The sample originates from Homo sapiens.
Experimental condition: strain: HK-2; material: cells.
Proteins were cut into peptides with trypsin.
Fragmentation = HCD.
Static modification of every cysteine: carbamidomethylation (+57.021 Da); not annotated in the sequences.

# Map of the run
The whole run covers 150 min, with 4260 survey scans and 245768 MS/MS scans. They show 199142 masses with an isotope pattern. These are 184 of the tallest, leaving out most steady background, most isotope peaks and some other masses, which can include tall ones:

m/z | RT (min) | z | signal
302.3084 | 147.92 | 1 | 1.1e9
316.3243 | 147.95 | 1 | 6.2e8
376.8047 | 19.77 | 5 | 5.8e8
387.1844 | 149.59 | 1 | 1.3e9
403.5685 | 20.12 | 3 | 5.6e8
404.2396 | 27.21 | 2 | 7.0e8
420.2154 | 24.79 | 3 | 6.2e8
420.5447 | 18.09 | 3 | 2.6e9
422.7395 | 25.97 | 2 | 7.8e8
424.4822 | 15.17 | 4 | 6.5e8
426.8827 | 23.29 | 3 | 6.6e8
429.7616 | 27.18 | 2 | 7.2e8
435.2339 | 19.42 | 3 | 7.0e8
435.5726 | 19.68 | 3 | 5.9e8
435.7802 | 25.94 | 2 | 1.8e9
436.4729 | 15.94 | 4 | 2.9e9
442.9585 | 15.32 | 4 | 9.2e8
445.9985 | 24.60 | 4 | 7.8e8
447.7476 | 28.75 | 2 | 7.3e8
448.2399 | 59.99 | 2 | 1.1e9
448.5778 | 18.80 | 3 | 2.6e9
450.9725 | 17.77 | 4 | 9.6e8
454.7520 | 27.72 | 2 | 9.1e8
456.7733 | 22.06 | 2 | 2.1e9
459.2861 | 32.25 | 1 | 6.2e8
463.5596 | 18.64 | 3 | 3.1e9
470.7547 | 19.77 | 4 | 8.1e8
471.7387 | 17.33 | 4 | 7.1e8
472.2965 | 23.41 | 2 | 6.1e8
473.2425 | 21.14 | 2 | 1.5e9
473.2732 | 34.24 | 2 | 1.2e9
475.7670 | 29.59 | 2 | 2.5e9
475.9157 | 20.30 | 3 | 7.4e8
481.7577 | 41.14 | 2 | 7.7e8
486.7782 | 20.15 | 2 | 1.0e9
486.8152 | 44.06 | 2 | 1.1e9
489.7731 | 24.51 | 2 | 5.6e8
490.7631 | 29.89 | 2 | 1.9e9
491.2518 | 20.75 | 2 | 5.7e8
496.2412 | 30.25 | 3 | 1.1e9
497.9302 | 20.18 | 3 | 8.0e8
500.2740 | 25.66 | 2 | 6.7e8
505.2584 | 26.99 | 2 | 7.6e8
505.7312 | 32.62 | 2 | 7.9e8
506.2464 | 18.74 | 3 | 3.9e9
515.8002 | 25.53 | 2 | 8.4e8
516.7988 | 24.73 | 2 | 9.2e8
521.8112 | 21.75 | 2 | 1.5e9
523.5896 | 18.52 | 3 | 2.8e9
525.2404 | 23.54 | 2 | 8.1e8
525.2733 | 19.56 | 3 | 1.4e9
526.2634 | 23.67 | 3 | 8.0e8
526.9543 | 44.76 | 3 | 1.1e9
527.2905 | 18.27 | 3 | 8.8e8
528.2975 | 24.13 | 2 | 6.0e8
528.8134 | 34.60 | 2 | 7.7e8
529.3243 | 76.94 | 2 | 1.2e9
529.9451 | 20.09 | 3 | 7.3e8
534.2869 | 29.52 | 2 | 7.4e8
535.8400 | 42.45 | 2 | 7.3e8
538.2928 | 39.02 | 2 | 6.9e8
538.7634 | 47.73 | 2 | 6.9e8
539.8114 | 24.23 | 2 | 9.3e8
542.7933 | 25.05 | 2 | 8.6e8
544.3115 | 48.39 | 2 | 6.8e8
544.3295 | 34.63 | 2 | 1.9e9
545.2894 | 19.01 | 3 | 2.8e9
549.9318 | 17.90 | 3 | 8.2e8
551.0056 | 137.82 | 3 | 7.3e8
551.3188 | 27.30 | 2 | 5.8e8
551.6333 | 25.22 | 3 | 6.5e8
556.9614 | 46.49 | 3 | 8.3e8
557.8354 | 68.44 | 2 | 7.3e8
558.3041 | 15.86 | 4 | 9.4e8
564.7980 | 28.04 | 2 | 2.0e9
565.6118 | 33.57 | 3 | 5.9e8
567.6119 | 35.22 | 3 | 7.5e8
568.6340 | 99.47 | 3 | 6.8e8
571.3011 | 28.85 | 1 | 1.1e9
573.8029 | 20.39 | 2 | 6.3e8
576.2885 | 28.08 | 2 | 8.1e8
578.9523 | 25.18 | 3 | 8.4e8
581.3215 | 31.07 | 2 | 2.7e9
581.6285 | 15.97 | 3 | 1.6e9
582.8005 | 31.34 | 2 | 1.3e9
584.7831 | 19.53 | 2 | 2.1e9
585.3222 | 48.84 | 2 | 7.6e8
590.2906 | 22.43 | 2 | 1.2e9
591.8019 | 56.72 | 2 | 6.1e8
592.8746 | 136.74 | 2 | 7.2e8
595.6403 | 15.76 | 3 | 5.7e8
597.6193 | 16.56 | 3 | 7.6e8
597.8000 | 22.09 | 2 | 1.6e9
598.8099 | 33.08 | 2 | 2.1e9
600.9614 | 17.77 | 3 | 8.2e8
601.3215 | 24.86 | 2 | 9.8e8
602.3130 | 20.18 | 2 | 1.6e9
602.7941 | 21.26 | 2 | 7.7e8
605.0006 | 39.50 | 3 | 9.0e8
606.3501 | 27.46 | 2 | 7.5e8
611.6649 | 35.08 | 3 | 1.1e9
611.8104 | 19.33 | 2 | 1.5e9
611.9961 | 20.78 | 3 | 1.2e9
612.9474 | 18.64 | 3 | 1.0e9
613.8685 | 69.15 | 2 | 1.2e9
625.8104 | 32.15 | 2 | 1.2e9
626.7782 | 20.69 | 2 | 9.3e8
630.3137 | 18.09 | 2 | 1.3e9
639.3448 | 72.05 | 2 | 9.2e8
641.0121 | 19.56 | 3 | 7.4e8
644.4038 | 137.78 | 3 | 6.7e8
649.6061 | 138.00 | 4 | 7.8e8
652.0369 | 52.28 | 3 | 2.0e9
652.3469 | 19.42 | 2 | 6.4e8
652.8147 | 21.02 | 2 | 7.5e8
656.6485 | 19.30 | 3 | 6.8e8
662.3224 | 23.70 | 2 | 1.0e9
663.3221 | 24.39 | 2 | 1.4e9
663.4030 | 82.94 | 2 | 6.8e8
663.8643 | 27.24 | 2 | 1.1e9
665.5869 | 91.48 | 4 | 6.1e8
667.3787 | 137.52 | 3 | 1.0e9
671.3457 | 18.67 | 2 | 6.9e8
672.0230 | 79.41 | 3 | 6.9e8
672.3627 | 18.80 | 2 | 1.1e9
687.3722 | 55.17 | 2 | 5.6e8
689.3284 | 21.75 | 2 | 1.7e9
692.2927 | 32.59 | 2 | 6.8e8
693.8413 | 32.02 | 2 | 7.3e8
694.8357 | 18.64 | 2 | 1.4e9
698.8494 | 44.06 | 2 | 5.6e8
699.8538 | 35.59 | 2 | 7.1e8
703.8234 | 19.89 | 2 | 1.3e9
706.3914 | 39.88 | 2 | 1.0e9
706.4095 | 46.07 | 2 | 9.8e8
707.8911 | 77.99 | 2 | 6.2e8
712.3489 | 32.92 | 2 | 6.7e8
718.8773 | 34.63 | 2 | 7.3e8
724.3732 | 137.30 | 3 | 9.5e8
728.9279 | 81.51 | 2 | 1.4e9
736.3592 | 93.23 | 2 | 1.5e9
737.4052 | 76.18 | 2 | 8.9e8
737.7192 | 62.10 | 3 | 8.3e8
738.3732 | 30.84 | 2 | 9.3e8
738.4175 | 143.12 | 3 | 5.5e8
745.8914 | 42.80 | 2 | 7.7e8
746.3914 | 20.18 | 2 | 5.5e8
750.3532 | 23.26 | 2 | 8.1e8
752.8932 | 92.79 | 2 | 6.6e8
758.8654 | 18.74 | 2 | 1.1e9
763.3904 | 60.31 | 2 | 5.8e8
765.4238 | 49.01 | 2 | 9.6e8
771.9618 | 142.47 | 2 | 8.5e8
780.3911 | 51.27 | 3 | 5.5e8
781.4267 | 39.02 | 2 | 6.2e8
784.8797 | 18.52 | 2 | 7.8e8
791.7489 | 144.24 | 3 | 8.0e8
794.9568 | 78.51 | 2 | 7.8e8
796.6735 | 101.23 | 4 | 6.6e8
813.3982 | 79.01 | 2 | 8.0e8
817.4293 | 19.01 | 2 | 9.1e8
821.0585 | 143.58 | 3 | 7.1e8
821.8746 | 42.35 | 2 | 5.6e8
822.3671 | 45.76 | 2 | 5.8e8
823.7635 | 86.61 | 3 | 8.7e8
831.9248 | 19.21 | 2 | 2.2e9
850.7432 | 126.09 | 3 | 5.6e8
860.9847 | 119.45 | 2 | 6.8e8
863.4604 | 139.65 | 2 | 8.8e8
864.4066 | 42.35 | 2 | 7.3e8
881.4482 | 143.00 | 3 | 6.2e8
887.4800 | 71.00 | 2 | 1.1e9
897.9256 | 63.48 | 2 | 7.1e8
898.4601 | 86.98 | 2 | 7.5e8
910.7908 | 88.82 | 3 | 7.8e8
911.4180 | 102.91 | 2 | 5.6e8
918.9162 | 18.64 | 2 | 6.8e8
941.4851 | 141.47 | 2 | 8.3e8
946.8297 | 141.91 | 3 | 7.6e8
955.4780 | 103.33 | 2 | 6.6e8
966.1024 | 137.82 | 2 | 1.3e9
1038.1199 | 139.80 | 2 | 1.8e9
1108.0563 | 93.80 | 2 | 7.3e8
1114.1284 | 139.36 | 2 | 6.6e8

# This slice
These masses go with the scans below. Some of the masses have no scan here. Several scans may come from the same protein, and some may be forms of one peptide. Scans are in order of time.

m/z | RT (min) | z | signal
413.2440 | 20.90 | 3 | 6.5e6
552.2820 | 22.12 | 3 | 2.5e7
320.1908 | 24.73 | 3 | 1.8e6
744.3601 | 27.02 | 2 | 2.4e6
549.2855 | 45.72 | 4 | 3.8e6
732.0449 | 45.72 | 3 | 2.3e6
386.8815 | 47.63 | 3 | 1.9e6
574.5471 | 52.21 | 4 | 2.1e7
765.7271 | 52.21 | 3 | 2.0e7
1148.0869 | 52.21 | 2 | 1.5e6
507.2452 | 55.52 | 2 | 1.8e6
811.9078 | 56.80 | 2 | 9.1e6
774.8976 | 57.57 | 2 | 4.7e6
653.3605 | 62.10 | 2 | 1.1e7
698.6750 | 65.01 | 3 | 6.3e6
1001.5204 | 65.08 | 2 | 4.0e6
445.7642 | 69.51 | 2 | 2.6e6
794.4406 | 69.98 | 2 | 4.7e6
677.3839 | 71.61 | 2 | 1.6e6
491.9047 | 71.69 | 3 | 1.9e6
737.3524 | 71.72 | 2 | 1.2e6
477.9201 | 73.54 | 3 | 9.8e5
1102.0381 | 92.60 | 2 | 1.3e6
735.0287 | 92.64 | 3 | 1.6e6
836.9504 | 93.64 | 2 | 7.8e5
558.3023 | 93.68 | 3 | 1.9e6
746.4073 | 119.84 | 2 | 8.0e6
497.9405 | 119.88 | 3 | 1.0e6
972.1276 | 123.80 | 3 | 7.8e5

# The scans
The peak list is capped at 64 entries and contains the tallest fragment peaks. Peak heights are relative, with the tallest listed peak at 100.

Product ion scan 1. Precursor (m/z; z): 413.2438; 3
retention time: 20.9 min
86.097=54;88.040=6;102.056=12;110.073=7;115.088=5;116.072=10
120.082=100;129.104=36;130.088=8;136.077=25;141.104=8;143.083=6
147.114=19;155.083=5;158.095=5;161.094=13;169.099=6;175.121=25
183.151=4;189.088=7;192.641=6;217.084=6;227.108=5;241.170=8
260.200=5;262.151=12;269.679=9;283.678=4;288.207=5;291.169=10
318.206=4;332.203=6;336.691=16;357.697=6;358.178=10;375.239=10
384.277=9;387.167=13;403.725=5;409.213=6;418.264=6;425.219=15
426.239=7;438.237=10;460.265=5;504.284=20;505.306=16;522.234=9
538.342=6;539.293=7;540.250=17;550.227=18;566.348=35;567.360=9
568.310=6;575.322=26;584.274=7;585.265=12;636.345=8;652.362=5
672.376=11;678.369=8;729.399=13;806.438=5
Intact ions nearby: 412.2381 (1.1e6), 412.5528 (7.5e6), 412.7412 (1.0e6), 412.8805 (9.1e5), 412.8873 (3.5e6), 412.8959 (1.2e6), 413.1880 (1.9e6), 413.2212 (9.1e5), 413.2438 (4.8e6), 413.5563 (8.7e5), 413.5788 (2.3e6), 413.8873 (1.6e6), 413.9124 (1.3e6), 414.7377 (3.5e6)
Interpreted peaks: 86.10 -> imm(L/I); 102.06 -> imm(E); 115.09 -> a2; 143.08 -> b2; 158.10 -> y1-NH3; 175.12 -> y1; 262.15 -> y2; 283.68 -> b6++; 336.69 -> y6++; 375.24 -> y3; 566.35 -> b6; 672.38 -> y6
Assignment: AARVAPAEPLSR (0.85)
From: Microtubule cross-linking factor 1 (MTCL1, Q9Y4B5)

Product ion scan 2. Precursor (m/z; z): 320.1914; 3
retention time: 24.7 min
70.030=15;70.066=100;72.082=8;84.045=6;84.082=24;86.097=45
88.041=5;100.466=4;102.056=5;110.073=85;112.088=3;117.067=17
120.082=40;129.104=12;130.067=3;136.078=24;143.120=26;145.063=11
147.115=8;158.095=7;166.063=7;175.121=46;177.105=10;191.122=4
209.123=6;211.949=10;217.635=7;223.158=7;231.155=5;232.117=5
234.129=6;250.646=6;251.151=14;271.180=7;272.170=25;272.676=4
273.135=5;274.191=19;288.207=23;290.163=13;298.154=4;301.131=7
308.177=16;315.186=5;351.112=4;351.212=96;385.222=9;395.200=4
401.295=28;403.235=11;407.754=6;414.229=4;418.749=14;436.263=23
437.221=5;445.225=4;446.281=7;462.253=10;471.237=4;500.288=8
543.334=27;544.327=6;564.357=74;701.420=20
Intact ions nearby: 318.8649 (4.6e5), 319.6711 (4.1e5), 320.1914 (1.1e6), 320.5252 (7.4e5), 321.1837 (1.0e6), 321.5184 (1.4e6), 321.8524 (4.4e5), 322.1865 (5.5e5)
Interpreted peaks: 86.10 -> imm(L/I); 110.07 -> imm(H); 112.09 -> imm(R-NH3); 117.07 -> a2; 136.08 -> imm(Y); 145.06 -> b2; 158.10 -> y1-NH3; 175.12 -> y1; 223.16 -> internal LH-CO; 251.15 -> internal LH; 271.18 -> y2-NH3; 272.17 -> y6+++; 288.21 -> y2; 301.13 -> internal HY; 308.18 -> internal GLH; 351.21 -> y5++; 395.20 -> b4; 401.30 -> y3; 407.75 -> y6++; 436.26 -> y7++; 471.24 -> internal GLHY; 564.36 -> y4; 701.42 -> y5
Assignment: SGLHYLLR (0.99)
From: Sulfhydryl oxidase 2 (QSOX2, Q6ZRP7)

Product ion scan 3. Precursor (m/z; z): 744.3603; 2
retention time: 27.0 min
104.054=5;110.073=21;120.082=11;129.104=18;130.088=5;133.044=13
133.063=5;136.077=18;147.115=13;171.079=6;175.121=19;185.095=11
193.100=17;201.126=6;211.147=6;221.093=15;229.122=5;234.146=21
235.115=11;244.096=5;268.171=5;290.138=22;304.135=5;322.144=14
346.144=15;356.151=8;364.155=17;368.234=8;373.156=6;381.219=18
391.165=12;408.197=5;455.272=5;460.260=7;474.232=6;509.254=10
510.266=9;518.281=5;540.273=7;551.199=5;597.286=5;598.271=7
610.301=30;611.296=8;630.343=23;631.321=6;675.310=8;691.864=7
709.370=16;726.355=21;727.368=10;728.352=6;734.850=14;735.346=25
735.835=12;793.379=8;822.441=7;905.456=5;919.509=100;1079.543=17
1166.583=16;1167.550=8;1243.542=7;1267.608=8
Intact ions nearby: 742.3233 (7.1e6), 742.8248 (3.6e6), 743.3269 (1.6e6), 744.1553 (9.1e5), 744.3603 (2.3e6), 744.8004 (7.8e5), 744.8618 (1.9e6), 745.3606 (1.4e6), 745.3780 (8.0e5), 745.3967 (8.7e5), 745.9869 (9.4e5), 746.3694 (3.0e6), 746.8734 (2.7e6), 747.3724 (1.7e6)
Interpreted peaks: 133.04 -> imm(C(cam)); 136.08 -> imm(Y); 175.12 -> y1; 193.10 -> a2; 201.13 -> internal VT; 211.15 -> internal PL; 221.09 -> b2; 304.14 -> b3-H2O; 322.14 -> b3; 391.17 -> b4-H2O; 460.26 -> y8++; 509.25 -> y4; 540.27 -> y9++; 551.20 -> b5-H2O; 610.30 -> y5; 709.37 -> y6; 735.35 -> precursor-H2O++; 735.84 -> precursor-NH3++; 919.51 -> y8; 1079.54 -> y9; 1166.58 -> y10; 1267.61 -> y11
Assignment: GYTSCPLVTGYNR (0.99)
From: Sulfide:quinone oxidoreductase, mitochondrial (SQOR, Q9Y6N5)

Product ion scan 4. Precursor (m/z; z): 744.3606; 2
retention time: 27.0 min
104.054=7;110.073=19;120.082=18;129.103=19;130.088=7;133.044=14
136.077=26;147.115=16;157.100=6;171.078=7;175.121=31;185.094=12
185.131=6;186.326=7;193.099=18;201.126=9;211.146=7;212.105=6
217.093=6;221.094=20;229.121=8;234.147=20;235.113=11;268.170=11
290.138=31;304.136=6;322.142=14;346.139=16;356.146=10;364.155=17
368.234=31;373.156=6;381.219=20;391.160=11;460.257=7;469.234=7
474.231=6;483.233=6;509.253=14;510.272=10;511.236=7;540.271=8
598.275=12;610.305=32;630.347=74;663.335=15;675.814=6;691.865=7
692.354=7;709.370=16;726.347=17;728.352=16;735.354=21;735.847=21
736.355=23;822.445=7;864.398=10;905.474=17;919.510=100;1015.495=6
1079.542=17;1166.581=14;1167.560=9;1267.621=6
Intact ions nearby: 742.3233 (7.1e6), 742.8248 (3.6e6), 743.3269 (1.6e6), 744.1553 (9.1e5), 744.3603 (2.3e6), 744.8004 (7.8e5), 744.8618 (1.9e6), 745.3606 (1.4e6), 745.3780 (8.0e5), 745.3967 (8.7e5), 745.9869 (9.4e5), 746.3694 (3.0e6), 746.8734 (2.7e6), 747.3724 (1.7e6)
The same precursor as scan 3 and at about the same time. Recurring here: that scan's y5, y6, y8, y8++, y9, y9++, y10 and y11.
Interpreted peaks: 133.04 -> imm(C(cam)); 136.08 -> imm(Y); 175.12 -> y1; 193.10 -> a2; 221.09 -> b2; 304.14 -> b3-H2O; 322.14 -> b3; 391.16 -> b4-H2O; 460.26 -> y8++; 509.25 -> y4; 540.27 -> y9++; 610.31 -> y5; 709.37 -> y6; 735.35 -> precursor-H2O++; 735.85 -> precursor-NH3++; 736.36 -> precursor-NH3++ iso1; 919.51 -> y8; 1079.54 -> y9; 1166.58 -> y10; 1267.62 -> y11
Assignment: GYTSCPLVTGYNR (0.99)
From: Sulfide:quinone oxidoreductase, mitochondrial (SQOR, Q9Y6N5)

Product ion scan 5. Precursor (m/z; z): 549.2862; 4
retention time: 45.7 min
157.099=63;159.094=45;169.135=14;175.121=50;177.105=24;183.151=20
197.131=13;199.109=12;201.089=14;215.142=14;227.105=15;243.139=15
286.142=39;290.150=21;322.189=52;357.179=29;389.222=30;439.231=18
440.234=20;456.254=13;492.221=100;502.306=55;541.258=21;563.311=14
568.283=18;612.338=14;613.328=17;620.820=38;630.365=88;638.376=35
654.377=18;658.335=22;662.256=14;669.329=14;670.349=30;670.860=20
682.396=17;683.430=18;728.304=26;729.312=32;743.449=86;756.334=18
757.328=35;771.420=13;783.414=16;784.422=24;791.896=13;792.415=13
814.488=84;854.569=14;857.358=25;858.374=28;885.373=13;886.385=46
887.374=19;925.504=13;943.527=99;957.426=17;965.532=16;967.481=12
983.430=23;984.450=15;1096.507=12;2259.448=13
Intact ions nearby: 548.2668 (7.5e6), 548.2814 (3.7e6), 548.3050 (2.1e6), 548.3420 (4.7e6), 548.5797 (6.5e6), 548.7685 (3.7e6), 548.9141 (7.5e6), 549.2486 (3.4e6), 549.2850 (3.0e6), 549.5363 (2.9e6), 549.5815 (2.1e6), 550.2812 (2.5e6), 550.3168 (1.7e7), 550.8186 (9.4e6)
Interpreted peaks: 157.10 -> a2; 159.09 -> imm(W); 175.12 -> y1; 440.23 -> y3; 456.25 -> y7++; 541.26 -> b6; 563.31 -> y9++; 620.82 -> y10++; 654.38 -> y5; 669.33 -> b8; 670.35 -> y11++; 783.41 -> y6; 791.90 -> y13++
Assignment: SPVADAAGWVDVDKETLQHR (0.99)
From: Sulfide:quinone oxidoreductase, mitochondrial (SQOR, Q9Y6N5)

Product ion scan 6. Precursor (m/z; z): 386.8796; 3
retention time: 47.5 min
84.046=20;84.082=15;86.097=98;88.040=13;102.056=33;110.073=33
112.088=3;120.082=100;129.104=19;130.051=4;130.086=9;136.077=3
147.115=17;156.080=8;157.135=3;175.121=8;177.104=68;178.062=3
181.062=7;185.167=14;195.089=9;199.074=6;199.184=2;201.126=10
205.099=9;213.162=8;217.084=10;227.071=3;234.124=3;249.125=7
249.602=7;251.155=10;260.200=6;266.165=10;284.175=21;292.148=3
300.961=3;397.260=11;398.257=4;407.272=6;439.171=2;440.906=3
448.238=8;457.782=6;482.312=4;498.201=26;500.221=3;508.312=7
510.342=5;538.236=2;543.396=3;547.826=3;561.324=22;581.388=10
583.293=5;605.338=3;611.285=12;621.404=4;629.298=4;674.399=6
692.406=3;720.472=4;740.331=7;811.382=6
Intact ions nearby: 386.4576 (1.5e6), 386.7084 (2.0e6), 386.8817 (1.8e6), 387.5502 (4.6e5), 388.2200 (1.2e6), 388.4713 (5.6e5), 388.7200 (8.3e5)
Interpreted peaks: 84.05 -> imm(E-H2O); 84.08 -> imm(K-NH3); 86.10 -> imm(L/I); 88.04 -> a1; 102.06 -> imm(E); 110.07 -> imm(H); 120.08 -> imm(F); 129.10 -> y1-H2O; 130.09 -> y1-NH3; 147.12 -> y1; 185.17 -> internal VL-CO; 195.09 -> internal GH; 213.16 -> internal VL; 217.08 -> a2; 227.07 -> b2-H2O; 249.13 -> internal TF; 260.20 -> y2; 407.27 -> y3; 439.17 -> b4; 457.78 -> y8++; 508.31 -> y4; 538.24 -> b5; 621.40 -> y5; 720.47 -> y6
Assignment: DEGHVLTFLK (0.90)
From: Sulfhydryl oxidase 2 (QSOX2, Q6ZRP7)

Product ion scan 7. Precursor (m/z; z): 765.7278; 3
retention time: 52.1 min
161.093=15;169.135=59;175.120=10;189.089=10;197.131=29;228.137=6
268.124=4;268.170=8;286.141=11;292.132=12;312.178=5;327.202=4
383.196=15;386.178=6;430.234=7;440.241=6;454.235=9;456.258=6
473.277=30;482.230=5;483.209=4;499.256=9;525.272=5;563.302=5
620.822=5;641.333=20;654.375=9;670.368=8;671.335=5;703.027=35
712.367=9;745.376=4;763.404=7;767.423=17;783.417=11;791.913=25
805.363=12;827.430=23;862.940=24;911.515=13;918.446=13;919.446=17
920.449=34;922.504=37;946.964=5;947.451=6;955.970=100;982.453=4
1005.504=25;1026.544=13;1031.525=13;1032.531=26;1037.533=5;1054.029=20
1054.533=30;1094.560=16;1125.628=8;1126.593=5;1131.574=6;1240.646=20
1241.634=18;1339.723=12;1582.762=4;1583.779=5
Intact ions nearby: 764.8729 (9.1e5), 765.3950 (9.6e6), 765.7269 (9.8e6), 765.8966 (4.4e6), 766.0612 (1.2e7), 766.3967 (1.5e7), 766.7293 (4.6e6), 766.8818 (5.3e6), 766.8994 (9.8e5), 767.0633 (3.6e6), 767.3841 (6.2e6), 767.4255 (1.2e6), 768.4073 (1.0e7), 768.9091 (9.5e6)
Relative to scan 5, this peptide measures about 101.05 Da heavier. Shared peaks include scan 5's y1, y3, y5, y6, y7++, y9++, y10++ and y13++.
Interpreted peaks: 161.09 -> a2; 169.14 -> internal PV-CO; 175.12 -> y1; 189.09 -> b2; 197.13 -> internal PV; 268.12 -> b3-H2O; 268.17 -> internal PVA; 286.14 -> b3; 312.18 -> y2; 383.20 -> internal PVAD; 440.24 -> y3; 454.24 -> internal PVADA; 456.26 -> y7++; 525.27 -> internal PVADAA; 563.30 -> y9++; 620.82 -> y10++; 654.38 -> y5; 670.37 -> y11++; 703.03 -> y19+++; 763.40 -> y12++; 783.42 -> y6; 791.91 -> y13++; 827.43 -> y14++; 862.94 -> y15++; 911.52 -> y7; 919.45 -> b18-H2O++; 920.45 -> y16++; 946.96 -> y17-H2O++; 947.45 -> y17-NH3++; 955.97 -> y17++; 1005.50 -> y18++; 1026.54 -> y8; 1037.53 -> b11-H2O; 1054.03 -> y19++; 1054.53 -> y19++ iso1; 1125.63 -> y9; 1240.65 -> y10; 1339.72 -> y11
Assignment: TSPVADAAGWVDVDKETLQHR (0.99)
From: Sulfide:quinone oxidoreductase, mitochondrial (SQOR, Q9Y6N5)

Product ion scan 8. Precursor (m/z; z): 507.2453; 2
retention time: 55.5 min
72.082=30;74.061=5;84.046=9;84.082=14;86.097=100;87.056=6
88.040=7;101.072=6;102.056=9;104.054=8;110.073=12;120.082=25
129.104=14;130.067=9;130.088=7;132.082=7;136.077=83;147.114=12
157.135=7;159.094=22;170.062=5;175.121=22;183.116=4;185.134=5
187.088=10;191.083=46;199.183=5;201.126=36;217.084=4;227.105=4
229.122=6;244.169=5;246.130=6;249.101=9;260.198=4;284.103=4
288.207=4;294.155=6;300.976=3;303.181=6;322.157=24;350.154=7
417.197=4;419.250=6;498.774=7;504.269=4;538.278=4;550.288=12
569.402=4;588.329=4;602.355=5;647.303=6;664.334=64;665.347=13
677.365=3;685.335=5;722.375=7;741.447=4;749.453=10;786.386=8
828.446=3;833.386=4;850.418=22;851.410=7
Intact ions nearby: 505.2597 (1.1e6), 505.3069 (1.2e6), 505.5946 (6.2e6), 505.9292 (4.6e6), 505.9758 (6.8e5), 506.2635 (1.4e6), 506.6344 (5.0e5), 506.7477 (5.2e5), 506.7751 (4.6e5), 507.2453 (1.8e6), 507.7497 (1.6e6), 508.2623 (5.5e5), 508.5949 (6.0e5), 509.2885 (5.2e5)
Interpreted peaks: 86.10 -> imm(L/I); 87.06 -> imm(N); 104.05 -> imm(M); 136.08 -> imm(Y); 159.09 -> imm(W); 175.12 -> y1; 288.21 -> y2; 322.16 -> a2; 350.15 -> b2; 417.20 -> y6-NH3++; 419.25 -> y3; 550.29 -> y4; 647.30 -> y5-NH3; 664.33 -> y5; 833.39 -> y6-NH3; 850.42 -> y6
Assignment: YWNMMLR (0.99)
From: Sulfide:quinone oxidoreductase, mitochondrial (SQOR, Q9Y6N5)

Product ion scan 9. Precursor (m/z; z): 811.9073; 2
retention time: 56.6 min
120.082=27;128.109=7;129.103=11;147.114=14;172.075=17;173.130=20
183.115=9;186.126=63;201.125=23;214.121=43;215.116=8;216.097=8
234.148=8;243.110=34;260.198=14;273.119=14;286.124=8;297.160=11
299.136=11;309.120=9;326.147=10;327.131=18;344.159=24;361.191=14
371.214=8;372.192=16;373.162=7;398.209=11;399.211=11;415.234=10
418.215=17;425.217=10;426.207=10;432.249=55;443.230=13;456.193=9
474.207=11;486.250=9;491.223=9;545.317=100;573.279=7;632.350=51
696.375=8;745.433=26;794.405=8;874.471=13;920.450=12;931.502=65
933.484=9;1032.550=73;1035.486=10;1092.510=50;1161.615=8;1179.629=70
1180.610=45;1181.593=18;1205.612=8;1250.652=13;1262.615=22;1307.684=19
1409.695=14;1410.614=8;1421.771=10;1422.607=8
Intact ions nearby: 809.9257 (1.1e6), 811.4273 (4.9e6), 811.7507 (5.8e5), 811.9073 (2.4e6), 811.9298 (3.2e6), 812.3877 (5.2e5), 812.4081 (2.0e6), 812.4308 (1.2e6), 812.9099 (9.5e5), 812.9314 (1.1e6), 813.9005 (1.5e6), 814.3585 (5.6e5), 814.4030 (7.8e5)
Interpreted peaks: 120.08 -> imm(F); 129.10 -> y1-H2O; 147.11 -> y1; 186.13 -> a2; 214.12 -> b2; 234.15 -> y2; 361.19 -> b3; 418.22 -> b4; 432.25 -> y4; 1035.49 -> y9; 1092.51 -> y10; 1262.62 -> y12; 1409.70 -> y13
Assignment: NVFGIGDCTNLPTSK (0.99)
From: Sulfide:quinone oxidoreductase, mitochondrial (SQOR, Q9Y6N5)

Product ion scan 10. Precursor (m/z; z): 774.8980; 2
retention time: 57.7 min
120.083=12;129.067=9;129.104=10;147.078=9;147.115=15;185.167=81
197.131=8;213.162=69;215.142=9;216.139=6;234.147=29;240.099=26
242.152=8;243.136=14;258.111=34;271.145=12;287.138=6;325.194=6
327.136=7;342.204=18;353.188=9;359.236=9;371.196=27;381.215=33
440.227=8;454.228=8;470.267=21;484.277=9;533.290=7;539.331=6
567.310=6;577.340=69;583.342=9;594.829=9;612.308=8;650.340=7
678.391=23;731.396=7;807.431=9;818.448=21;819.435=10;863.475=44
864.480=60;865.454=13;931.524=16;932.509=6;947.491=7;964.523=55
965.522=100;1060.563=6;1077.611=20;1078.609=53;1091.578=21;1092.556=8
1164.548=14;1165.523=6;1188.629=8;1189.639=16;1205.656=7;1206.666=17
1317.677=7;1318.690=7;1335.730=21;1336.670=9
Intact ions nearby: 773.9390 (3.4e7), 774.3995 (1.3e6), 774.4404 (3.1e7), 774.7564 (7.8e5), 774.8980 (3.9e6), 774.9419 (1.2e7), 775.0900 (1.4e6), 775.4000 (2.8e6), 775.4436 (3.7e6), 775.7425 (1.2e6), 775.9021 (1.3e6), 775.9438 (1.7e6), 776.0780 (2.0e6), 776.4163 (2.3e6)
Interpreted peaks: 327.14 -> b3-H2O; 359.24 -> y3; 731.40 -> y7; 818.45 -> y8; 931.52 -> y9; 1318.69 -> y12
Assignment: ETNLCLSADVSLAR (0.75)
From: Uridine 5'-monophosphate synthase (UMPS, P11172), if the peptide is right
Probably co-isolated: VLEQLTGQTPVFSK, 2+, precursor 773.94. Ions: 147.12 -> y1; 213.16 -> b2; 234.15 -> y2; 342.20 -> b3; 381.22 -> y3; 577.34 -> y5; 1205.66 -> y11

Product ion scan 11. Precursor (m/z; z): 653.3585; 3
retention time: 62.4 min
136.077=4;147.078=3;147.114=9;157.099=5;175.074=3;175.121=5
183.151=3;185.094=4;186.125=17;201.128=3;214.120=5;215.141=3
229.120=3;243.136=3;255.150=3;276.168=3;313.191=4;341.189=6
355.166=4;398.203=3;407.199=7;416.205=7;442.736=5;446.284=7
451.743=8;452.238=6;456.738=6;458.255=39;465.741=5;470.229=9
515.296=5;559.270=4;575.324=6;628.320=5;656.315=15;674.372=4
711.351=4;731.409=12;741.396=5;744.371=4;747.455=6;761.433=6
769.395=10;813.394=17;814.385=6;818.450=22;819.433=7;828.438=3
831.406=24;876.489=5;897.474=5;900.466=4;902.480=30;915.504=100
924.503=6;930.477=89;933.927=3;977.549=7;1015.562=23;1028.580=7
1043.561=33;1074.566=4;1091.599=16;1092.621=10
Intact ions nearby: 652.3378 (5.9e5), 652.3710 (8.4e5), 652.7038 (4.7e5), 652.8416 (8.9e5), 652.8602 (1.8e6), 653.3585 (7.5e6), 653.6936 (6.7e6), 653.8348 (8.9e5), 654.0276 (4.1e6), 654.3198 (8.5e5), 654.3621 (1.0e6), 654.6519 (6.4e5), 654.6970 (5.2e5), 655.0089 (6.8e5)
Interpreted peaks: 147.08 -> a2; 147.11 -> y1; 157.10 -> internal GV; 175.07 -> b2; 185.09 -> internal PS; 229.12 -> internal VE; 407.20 -> b9-H2O++; 416.21 -> b9++; 446.28 -> y3; 456.74 -> b10-H2O++; 458.26 -> y8++; 465.74 -> b10++; 470.23 -> internal PSGVE; 575.32 -> y4; 656.32 -> b7-NH3; 731.41 -> y6; 744.37 -> b8; 813.39 -> b9-H2O; 814.39 -> b9-NH3; 818.45 -> y7; 831.41 -> b9; 897.47 -> b18-H2O++; 902.48 -> a10; 915.50 -> y8; 930.48 -> b10; 1015.56 -> a11; 1028.58 -> y9; 1043.56 -> b11
Assignment: SSSGRPTASVIPSGVEWIK (0.99)
From: Sulfide:quinone oxidoreductase, mitochondrial (SQOR, Q9Y6N5)

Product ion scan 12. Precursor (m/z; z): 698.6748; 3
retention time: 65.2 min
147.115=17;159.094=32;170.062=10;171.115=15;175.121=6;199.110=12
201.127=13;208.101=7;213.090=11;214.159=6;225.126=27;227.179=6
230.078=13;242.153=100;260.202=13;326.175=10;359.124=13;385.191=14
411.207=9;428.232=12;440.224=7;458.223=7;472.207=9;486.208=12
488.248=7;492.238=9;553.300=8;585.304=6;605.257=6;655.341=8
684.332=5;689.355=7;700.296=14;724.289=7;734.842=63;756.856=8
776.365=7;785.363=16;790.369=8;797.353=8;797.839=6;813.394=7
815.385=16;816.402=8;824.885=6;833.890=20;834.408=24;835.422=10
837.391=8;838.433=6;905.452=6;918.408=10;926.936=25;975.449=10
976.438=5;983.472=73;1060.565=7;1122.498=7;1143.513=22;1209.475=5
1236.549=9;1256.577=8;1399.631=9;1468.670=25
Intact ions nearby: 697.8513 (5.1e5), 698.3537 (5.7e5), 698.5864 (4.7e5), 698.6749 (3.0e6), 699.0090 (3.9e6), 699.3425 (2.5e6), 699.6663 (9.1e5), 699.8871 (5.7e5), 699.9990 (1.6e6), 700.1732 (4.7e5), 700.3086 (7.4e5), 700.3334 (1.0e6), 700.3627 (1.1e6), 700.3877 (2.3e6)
Interpreted peaks: 147.12 -> y1; 159.09 -> imm(W); 171.12 -> internal PT-CO; 199.11 -> internal PT; 213.09 -> internal PD; 214.16 -> a2; 225.13 -> b2-NH3; 242.15 -> b2; 260.20 -> y2; 326.18 -> internal PDL; 385.19 -> internal WPT; 411.21 -> b3-NH3; 428.23 -> b3; 486.21 -> internal PDLC; 492.24 -> y8++; 655.34 -> y5; 734.84 -> y12++; 776.37 -> y13-H2O++; 785.36 -> y13++; 797.35 -> y6-H2O; 815.39 -> y6; 824.89 -> y14-H2O++; 833.89 -> y14++; 838.43 -> b7; 918.41 -> y15-NH3++; 926.94 -> y15++; 983.47 -> y8; 1143.51 -> y9; 1256.58 -> y10; 1468.67 -> y12
Assignment: LQWPTPDLCPACHEEIK (0.99)
From: Sulfhydryl oxidase 2 (QSOX2, Q6ZRP7)

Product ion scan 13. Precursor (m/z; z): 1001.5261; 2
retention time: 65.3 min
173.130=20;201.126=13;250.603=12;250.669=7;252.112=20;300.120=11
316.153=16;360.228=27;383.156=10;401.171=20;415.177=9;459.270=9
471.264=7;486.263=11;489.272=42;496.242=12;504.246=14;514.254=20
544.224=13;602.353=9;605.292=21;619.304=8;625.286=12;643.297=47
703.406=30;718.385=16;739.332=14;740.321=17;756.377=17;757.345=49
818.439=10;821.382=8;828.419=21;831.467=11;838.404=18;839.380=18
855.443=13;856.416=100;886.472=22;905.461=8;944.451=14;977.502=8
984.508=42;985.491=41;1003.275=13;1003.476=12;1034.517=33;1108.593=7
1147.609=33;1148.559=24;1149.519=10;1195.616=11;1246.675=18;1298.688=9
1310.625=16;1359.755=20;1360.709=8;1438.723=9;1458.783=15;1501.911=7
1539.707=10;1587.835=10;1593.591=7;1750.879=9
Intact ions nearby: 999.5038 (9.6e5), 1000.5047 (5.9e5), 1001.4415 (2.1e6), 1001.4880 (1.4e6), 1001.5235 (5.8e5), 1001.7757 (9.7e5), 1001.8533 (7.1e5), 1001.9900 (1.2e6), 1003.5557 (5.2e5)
Interpreted peaks: 252.11 -> b2; 415.18 -> b3; 544.22 -> b4; 605.29 -> b12-NH3++; 625.29 -> b5-H2O; 643.30 -> b5; 718.39 -> b15-H2O++; 756.38 -> b6; 838.40 -> b7-NH3; 855.44 -> b7; 905.46 -> b19-H2O++; 977.50 -> y11; 1034.52 -> y12; 1147.61 -> y13; 1246.68 -> y14; 1359.76 -> y15
Assignment: NHYEVLVLGGGSGGITMAAR (0.90)
From: Sulfide:quinone oxidoreductase, mitochondrial (SQOR, Q9Y6N5)
Probably co-isolated: TVDFTQDSNYLLTGGQDK, 2+, precursor 1001.49. Ions: 201.13 -> b2; 316.15 -> b3; 504.25 -> y5; 831.47 -> y8; 1195.62 -> y11

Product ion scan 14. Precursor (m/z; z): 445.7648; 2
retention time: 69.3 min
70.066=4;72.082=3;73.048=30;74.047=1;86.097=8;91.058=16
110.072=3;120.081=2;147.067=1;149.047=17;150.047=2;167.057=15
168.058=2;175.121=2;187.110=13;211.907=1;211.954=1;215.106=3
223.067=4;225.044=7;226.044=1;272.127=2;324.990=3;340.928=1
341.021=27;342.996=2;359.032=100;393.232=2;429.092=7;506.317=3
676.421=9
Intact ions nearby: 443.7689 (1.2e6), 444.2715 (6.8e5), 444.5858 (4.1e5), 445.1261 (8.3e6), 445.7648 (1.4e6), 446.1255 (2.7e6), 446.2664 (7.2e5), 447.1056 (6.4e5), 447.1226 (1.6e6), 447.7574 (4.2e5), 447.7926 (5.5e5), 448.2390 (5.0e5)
Interpreted peaks: 72.08 -> imm(V); 86.10 -> imm(L/I); 120.08 -> imm(F); 175.12 -> y1; 187.11 -> a2; 215.11 -> b2; 272.13 -> b3; 393.23 -> y3; 506.32 -> y4; 676.42 -> y6
Assignment: DVGLLFAR (0.70)
From: Neutral amino acid transporter B(0) (SLC1A5, Q15758), if the peptide is right

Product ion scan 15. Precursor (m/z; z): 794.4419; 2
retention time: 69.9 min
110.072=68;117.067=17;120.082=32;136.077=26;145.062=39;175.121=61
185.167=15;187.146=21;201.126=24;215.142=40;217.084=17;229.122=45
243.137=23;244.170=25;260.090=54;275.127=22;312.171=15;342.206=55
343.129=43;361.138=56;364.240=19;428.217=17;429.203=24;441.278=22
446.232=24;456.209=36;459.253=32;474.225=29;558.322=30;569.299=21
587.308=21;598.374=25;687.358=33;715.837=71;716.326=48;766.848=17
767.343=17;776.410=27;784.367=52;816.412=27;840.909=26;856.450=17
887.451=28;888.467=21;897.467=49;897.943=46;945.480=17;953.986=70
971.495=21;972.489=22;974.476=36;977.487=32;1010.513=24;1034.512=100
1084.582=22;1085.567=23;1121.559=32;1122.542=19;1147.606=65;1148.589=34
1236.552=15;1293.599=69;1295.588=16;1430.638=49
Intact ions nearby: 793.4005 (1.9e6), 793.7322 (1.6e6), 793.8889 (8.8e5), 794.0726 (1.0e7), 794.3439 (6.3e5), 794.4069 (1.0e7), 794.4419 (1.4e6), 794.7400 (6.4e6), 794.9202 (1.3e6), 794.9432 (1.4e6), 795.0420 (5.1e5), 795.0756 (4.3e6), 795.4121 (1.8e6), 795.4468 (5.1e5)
Relative to scan 13, this peptide measures about 414.17 Da lighter. Shared peaks include that scan's y11, y12 and y13. Shifted by that mass: that scan's b5 to 229.12 (b2 here), b6 to 342.21 (b3 here), b7 to 441.28 (b4 here).
Interpreted peaks: 175.12 -> y1; 201.13 -> a2; 229.12 -> b2; 342.21 -> b3; 441.28 -> b4; 776.41 -> y8; 977.49 -> y11; 1034.51 -> y12; 1147.61 -> y13
Assignment: EVLVLGGGSGGITMAAR (0.90)
From: Sulfide:quinone oxidoreductase, mitochondrial (SQOR, Q9Y6N5)

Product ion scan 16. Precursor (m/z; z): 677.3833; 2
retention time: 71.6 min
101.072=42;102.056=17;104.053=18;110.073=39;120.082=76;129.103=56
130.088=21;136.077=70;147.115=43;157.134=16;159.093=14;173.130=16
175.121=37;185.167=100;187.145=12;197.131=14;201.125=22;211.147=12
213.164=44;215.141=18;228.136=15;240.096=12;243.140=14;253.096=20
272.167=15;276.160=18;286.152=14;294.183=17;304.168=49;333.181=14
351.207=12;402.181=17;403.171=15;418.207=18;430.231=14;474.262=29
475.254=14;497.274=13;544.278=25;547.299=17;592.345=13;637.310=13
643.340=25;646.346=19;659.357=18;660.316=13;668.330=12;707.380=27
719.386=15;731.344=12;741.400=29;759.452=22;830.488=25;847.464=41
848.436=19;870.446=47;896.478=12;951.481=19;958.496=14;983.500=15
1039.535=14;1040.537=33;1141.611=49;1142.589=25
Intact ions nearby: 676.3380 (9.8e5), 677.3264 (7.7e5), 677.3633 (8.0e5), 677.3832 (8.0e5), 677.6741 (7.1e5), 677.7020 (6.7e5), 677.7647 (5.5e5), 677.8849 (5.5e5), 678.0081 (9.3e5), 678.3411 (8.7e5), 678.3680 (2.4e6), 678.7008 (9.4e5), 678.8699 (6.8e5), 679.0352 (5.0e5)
Interpreted peaks: 101.07 -> imm(Q); 120.08 -> imm(F); 129.10 -> y1-H2O; 130.09 -> y1-NH3; 136.08 -> imm(Y); 147.12 -> y1; 185.17 -> a2; 213.16 -> b2; 294.18 -> y2; 592.35 -> y5; 707.38 -> y6; 870.45 -> y7; 1040.54 -> y9; 1141.61 -> y10
Assignment: LVTGLYDVQAFK (0.99)
From: Uridine 5'-monophosphate synthase (UMPS, P11172)

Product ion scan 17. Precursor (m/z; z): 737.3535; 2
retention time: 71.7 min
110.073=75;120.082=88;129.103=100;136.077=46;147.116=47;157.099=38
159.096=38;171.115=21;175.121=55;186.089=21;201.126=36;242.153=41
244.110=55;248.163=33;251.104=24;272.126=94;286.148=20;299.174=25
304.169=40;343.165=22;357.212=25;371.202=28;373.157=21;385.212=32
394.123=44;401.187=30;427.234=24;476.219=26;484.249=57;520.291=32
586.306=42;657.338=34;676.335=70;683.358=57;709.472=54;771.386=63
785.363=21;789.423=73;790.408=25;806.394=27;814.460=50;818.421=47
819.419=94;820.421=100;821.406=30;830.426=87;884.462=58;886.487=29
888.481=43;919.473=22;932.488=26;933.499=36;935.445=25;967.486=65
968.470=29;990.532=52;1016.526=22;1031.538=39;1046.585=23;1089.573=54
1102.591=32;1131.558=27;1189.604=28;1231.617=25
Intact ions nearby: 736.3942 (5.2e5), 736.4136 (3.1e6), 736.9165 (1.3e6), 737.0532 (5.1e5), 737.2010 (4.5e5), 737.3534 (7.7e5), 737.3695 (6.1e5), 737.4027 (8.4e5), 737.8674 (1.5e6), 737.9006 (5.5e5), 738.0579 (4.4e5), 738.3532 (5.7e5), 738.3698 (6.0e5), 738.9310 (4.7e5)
Interpreted peaks: 110.07 -> imm(H); 120.08 -> imm(F); 136.08 -> imm(Y); 175.12 -> y1; 251.10 -> a2; 394.12 -> b3; 484.25 -> y7++; 520.29 -> y4; 683.36 -> y5; 830.43 -> y6; 967.49 -> y7
Assignment: DYDIHFYPTFR (0.99)
From: Sulfhydryl oxidase 2 (QSOX2, Q6ZRP7)

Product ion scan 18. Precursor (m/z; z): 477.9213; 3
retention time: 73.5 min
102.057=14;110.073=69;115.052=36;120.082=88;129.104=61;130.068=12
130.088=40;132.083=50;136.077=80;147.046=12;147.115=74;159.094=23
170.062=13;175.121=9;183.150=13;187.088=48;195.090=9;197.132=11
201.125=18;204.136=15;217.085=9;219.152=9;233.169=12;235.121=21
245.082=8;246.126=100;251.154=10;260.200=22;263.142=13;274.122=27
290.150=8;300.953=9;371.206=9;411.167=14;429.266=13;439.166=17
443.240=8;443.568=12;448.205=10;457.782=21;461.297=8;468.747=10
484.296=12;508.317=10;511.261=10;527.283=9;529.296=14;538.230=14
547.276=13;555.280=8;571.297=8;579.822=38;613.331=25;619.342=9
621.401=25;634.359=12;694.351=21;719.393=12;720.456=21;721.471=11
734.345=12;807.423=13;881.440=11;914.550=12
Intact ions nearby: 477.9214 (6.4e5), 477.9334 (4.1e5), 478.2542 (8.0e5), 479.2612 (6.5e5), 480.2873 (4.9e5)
Compared with scan 6, this peptide measures about 273.13 Da heavier. Shared peaks include that scan's y1, y2, y4, y5, y6 and y8++.
Interpreted peaks: 102.06 -> imm(E); 110.07 -> imm(H); 120.08 -> imm(F); 129.10 -> y1-H2O; 130.09 -> y1-NH3; 147.12 -> y1; 159.09 -> imm(W); 195.09 -> internal GH; 204.14 -> y3++; 246.13 -> a2; 260.20 -> y2; 274.12 -> b2; 429.27 -> y7++; 457.78 -> y8++; 508.32 -> y4; 571.30 -> y10-NH3++; 579.82 -> y10++; 621.40 -> y5; 720.46 -> y6; 914.55 -> y8
Assignment: SWDEGHVLTFLK (0.99)
From: Sulfhydryl oxidase 2 (QSOX2, Q6ZRP7)

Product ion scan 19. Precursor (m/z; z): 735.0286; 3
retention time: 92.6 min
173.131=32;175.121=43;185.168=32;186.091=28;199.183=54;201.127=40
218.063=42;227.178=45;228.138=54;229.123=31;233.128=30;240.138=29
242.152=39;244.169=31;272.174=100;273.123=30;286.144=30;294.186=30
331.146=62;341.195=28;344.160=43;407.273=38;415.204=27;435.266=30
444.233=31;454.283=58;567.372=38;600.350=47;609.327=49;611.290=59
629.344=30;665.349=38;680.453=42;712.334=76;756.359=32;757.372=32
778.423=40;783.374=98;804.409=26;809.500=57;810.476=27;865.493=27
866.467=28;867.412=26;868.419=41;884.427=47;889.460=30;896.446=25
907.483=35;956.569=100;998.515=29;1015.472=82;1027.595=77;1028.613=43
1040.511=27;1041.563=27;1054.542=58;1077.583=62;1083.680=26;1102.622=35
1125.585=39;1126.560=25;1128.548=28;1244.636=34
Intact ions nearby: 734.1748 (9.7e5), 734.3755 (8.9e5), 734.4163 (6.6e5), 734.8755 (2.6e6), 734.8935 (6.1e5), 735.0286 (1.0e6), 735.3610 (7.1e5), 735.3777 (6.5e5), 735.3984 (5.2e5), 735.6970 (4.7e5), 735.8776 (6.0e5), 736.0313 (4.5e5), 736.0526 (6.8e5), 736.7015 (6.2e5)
Interpreted peaks: 175.12 -> y1; 218.06 -> b2; 331.15 -> b3; 444.23 -> b4; 611.29 -> y5; 712.33 -> y6; 783.37 -> y7; 896.45 -> y8; 1040.51 -> y10
Assignment: GCLLIAEMSSTGSLATGDYTR (0.90)
From: Uridine 5'-monophosphate synthase (UMPS, P11172)

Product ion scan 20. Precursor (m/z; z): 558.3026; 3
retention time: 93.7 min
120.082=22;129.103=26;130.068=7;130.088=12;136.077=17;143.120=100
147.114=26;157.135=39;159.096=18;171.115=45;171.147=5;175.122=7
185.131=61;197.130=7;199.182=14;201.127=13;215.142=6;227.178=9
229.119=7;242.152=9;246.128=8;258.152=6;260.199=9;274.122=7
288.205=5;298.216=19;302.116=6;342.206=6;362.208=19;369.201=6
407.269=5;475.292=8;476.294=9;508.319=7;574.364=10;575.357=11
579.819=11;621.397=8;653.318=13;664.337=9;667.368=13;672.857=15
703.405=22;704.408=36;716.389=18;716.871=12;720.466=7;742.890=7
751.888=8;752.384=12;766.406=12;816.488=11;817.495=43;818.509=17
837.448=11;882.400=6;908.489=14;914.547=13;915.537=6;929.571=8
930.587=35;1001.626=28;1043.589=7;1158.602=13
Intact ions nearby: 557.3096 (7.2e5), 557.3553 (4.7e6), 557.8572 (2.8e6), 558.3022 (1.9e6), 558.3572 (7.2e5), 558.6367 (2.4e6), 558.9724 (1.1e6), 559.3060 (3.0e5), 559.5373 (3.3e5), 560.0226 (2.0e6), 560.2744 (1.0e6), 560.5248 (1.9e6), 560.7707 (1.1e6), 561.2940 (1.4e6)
Against scan 18, this peptide measures about 241.14 Da heavier. The peaks in common include scan 18's y1, y2, y4, y5, y6, y8 and y10++.
Interpreted peaks: 120.08 -> imm(F); 129.10 -> y1-H2O; 130.09 -> y1-NH3; 143.12 -> a2; 147.11 -> y1; 171.12 -> b2; 242.15 -> b3; 260.20 -> y2; 362.21 -> internal LTF; 407.27 -> y3; 475.29 -> internal LTFL; 508.32 -> y4; 579.82 -> y10++; 621.40 -> y5; 664.34 -> y11-NH3++; 672.86 -> y11++; 720.47 -> y6; 742.89 -> y13-H2O++; 751.89 -> y13++; 752.38 -> y13++ iso1; 914.55 -> y8; 1043.59 -> y9; 1158.60 -> y10
Assignment: GLASWDEGHVLTFLK (0.99)
From: Sulfhydryl oxidase 2 (QSOX2, Q6ZRP7)

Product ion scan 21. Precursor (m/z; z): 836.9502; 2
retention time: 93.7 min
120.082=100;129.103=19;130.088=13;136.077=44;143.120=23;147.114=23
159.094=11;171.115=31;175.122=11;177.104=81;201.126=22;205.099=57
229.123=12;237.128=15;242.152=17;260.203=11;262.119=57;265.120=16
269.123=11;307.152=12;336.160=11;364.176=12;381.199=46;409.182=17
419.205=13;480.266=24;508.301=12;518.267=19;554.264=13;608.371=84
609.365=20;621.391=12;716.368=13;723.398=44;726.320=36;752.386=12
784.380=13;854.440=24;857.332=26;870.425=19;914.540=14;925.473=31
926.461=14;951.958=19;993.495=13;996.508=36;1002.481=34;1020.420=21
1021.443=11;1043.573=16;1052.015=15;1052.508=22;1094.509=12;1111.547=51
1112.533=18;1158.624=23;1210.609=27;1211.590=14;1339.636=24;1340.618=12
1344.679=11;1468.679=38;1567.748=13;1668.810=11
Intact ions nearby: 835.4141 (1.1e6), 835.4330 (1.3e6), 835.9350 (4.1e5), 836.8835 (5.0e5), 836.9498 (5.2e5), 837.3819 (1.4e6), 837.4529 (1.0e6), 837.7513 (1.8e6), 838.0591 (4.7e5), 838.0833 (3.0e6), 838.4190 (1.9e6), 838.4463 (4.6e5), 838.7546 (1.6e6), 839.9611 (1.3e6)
The same neutral mass as scan 20, at another charge and at about the same time. The peaks in common include that scan's b2, b3, y1, y5, y8, y9 and y10.
Interpreted peaks: 120.08 -> imm(F); 129.10 -> y1-H2O; 130.09 -> y1-NH3; 143.12 -> a2; 147.11 -> y1; 159.09 -> imm(W); 171.12 -> b2; 242.15 -> b3; 621.39 -> y5; 716.37 -> y12++; 914.54 -> y8; 1043.57 -> y9; 1158.62 -> y10; 1344.68 -> y11
Assignment: GLASWDEGHVLTFLK (0.99)
From: Sulfhydryl oxidase 2 (QSOX2, Q6ZRP7)

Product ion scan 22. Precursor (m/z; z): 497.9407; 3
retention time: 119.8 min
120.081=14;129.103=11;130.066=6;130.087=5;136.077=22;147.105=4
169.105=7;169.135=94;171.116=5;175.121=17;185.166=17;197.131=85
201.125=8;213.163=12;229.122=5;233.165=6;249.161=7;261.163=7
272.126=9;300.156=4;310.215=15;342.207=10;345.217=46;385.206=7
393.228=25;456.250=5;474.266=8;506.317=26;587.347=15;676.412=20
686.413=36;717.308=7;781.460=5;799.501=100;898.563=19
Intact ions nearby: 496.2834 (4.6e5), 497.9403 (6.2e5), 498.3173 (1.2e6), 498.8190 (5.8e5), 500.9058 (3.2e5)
Interpreted peaks: 120.08 -> imm(F); 175.12 -> y1; 185.17 -> a2; 213.16 -> b2; 272.13 -> internal DVG; 342.21 -> b3; 393.23 -> y3; 506.32 -> y4; 676.41 -> y6; 717.31 -> b6
Assignment: IVEMEDVGLLFAR (0.99)
From: Neutral amino acid transporter B(0) (SLC1A5, Q15758)

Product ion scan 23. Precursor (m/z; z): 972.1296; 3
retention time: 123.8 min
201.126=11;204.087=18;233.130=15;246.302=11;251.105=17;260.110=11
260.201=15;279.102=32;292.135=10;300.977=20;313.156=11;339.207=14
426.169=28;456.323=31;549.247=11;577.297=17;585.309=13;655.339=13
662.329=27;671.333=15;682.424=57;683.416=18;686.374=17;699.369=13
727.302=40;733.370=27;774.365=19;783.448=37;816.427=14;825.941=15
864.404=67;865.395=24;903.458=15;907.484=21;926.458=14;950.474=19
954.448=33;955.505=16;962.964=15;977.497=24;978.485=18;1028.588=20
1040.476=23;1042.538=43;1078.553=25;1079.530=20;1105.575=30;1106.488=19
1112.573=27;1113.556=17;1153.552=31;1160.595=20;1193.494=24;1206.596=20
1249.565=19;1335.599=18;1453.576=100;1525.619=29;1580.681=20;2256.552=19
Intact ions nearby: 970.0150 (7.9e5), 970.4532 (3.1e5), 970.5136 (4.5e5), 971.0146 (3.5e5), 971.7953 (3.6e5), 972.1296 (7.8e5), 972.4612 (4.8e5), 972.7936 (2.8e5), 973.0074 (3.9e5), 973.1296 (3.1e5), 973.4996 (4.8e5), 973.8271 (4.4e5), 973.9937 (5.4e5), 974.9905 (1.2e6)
Interpreted peaks: 251.11 -> a2; 279.10 -> b2; 426.17 -> b3; 549.25 -> y4; 662.33 -> y5; 733.37 -> y6; 864.40 -> y7; 950.47 -> y16++; 977.50 -> y8; 1078.55 -> y9; 1206.60 -> y10
Assignment: DYFLASASCHQEAVEQTIMALQMDR (0.90)
From: Serine/threonine-protein phosphatase 4 regulatory subunit 1 (PPP4R1, Q8TF05)

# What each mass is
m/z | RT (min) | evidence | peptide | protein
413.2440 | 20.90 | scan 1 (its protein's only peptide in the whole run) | AARVAPAEPLSR | MTCL1 (rests on one peptide)
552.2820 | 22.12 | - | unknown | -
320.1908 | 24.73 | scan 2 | SGLHYLLR | QSOX2
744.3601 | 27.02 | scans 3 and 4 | GYTSCPLVTGYNR | SQOR
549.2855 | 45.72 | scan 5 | SPVADAAGWVDVDKETLQHR | SQOR
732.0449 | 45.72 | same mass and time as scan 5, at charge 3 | SPVADAAGWVDVDKETLQHR | SQOR
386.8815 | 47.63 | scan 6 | DEGHVLTFLK | QSOX2
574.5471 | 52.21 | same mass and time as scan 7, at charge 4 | TSPVADAAGWVDVDKETLQHR | SQOR
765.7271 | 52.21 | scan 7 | TSPVADAAGWVDVDKETLQHR | SQOR
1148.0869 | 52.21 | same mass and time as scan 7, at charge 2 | TSPVADAAGWVDVDKETLQHR | SQOR
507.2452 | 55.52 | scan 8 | YWNMMLR | SQOR
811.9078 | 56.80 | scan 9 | NVFGIGDCTNLPTSK | SQOR
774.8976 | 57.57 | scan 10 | ETNLCLSADVSLAR (uncertain) | UMPS, if the peptide is right
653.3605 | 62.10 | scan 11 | SSSGRPTASVIPSGVEWIK | SQOR
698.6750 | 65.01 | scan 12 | LQWPTPDLCPACHEEIK | QSOX2
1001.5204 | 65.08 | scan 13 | NHYEVLVLGGGSGGITMAAR | SQOR
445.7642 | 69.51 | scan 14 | DVGLLFAR (uncertain) | SLC1A5, if the peptide is right
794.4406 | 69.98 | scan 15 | EVLVLGGGSGGITMAAR | SQOR
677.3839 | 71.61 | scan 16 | LVTGLYDVQAFK | UMPS
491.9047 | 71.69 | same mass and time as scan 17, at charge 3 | DYDIHFYPTFR | QSOX2
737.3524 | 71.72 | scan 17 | DYDIHFYPTFR | QSOX2
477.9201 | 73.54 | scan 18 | SWDEGHVLTFLK | QSOX2
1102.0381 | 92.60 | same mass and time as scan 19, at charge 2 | GCLLIAEMSSTGSLATGDYTR | UMPS
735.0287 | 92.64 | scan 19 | GCLLIAEMSSTGSLATGDYTR | UMPS
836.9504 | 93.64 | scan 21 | GLASWDEGHVLTFLK | QSOX2
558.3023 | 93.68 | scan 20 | GLASWDEGHVLTFLK | QSOX2
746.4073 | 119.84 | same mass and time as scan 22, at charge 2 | IVEMEDVGLLFAR | SLC1A5
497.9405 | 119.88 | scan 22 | IVEMEDVGLLFAR | SLC1A5
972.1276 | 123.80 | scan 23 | DYFLASASCHQEAVEQTIMALQMDR | PPP4R1

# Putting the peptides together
- Scans 2, 6, 12, 17, 18, 20 and 21: 6 peptides of Sulfhydryl oxidase 2 (QSOX2, Q6ZRP7). These scans cover residues 133-143, 329-336 and 528-559 of its 698 residues.
- Scans 3, 4, 5, 7, 8, 9, 11, 13 and 15: 8 peptides of Sulfide:quinone oxidoreductase, mitochondrial (SQOR, Q9Y6N5). These scans cover residues 42-61, 97-115, 306-326, 330-344, 375-387 and 426-432 of its 450 residues.
- Scans 16 and 19: 2 peptides of Uridine 5'-monophosphate synthase (UMPS, P11172). These scans cover residues 11-22 and 364-384 of its 480 residues. Scan 10 may belong here too.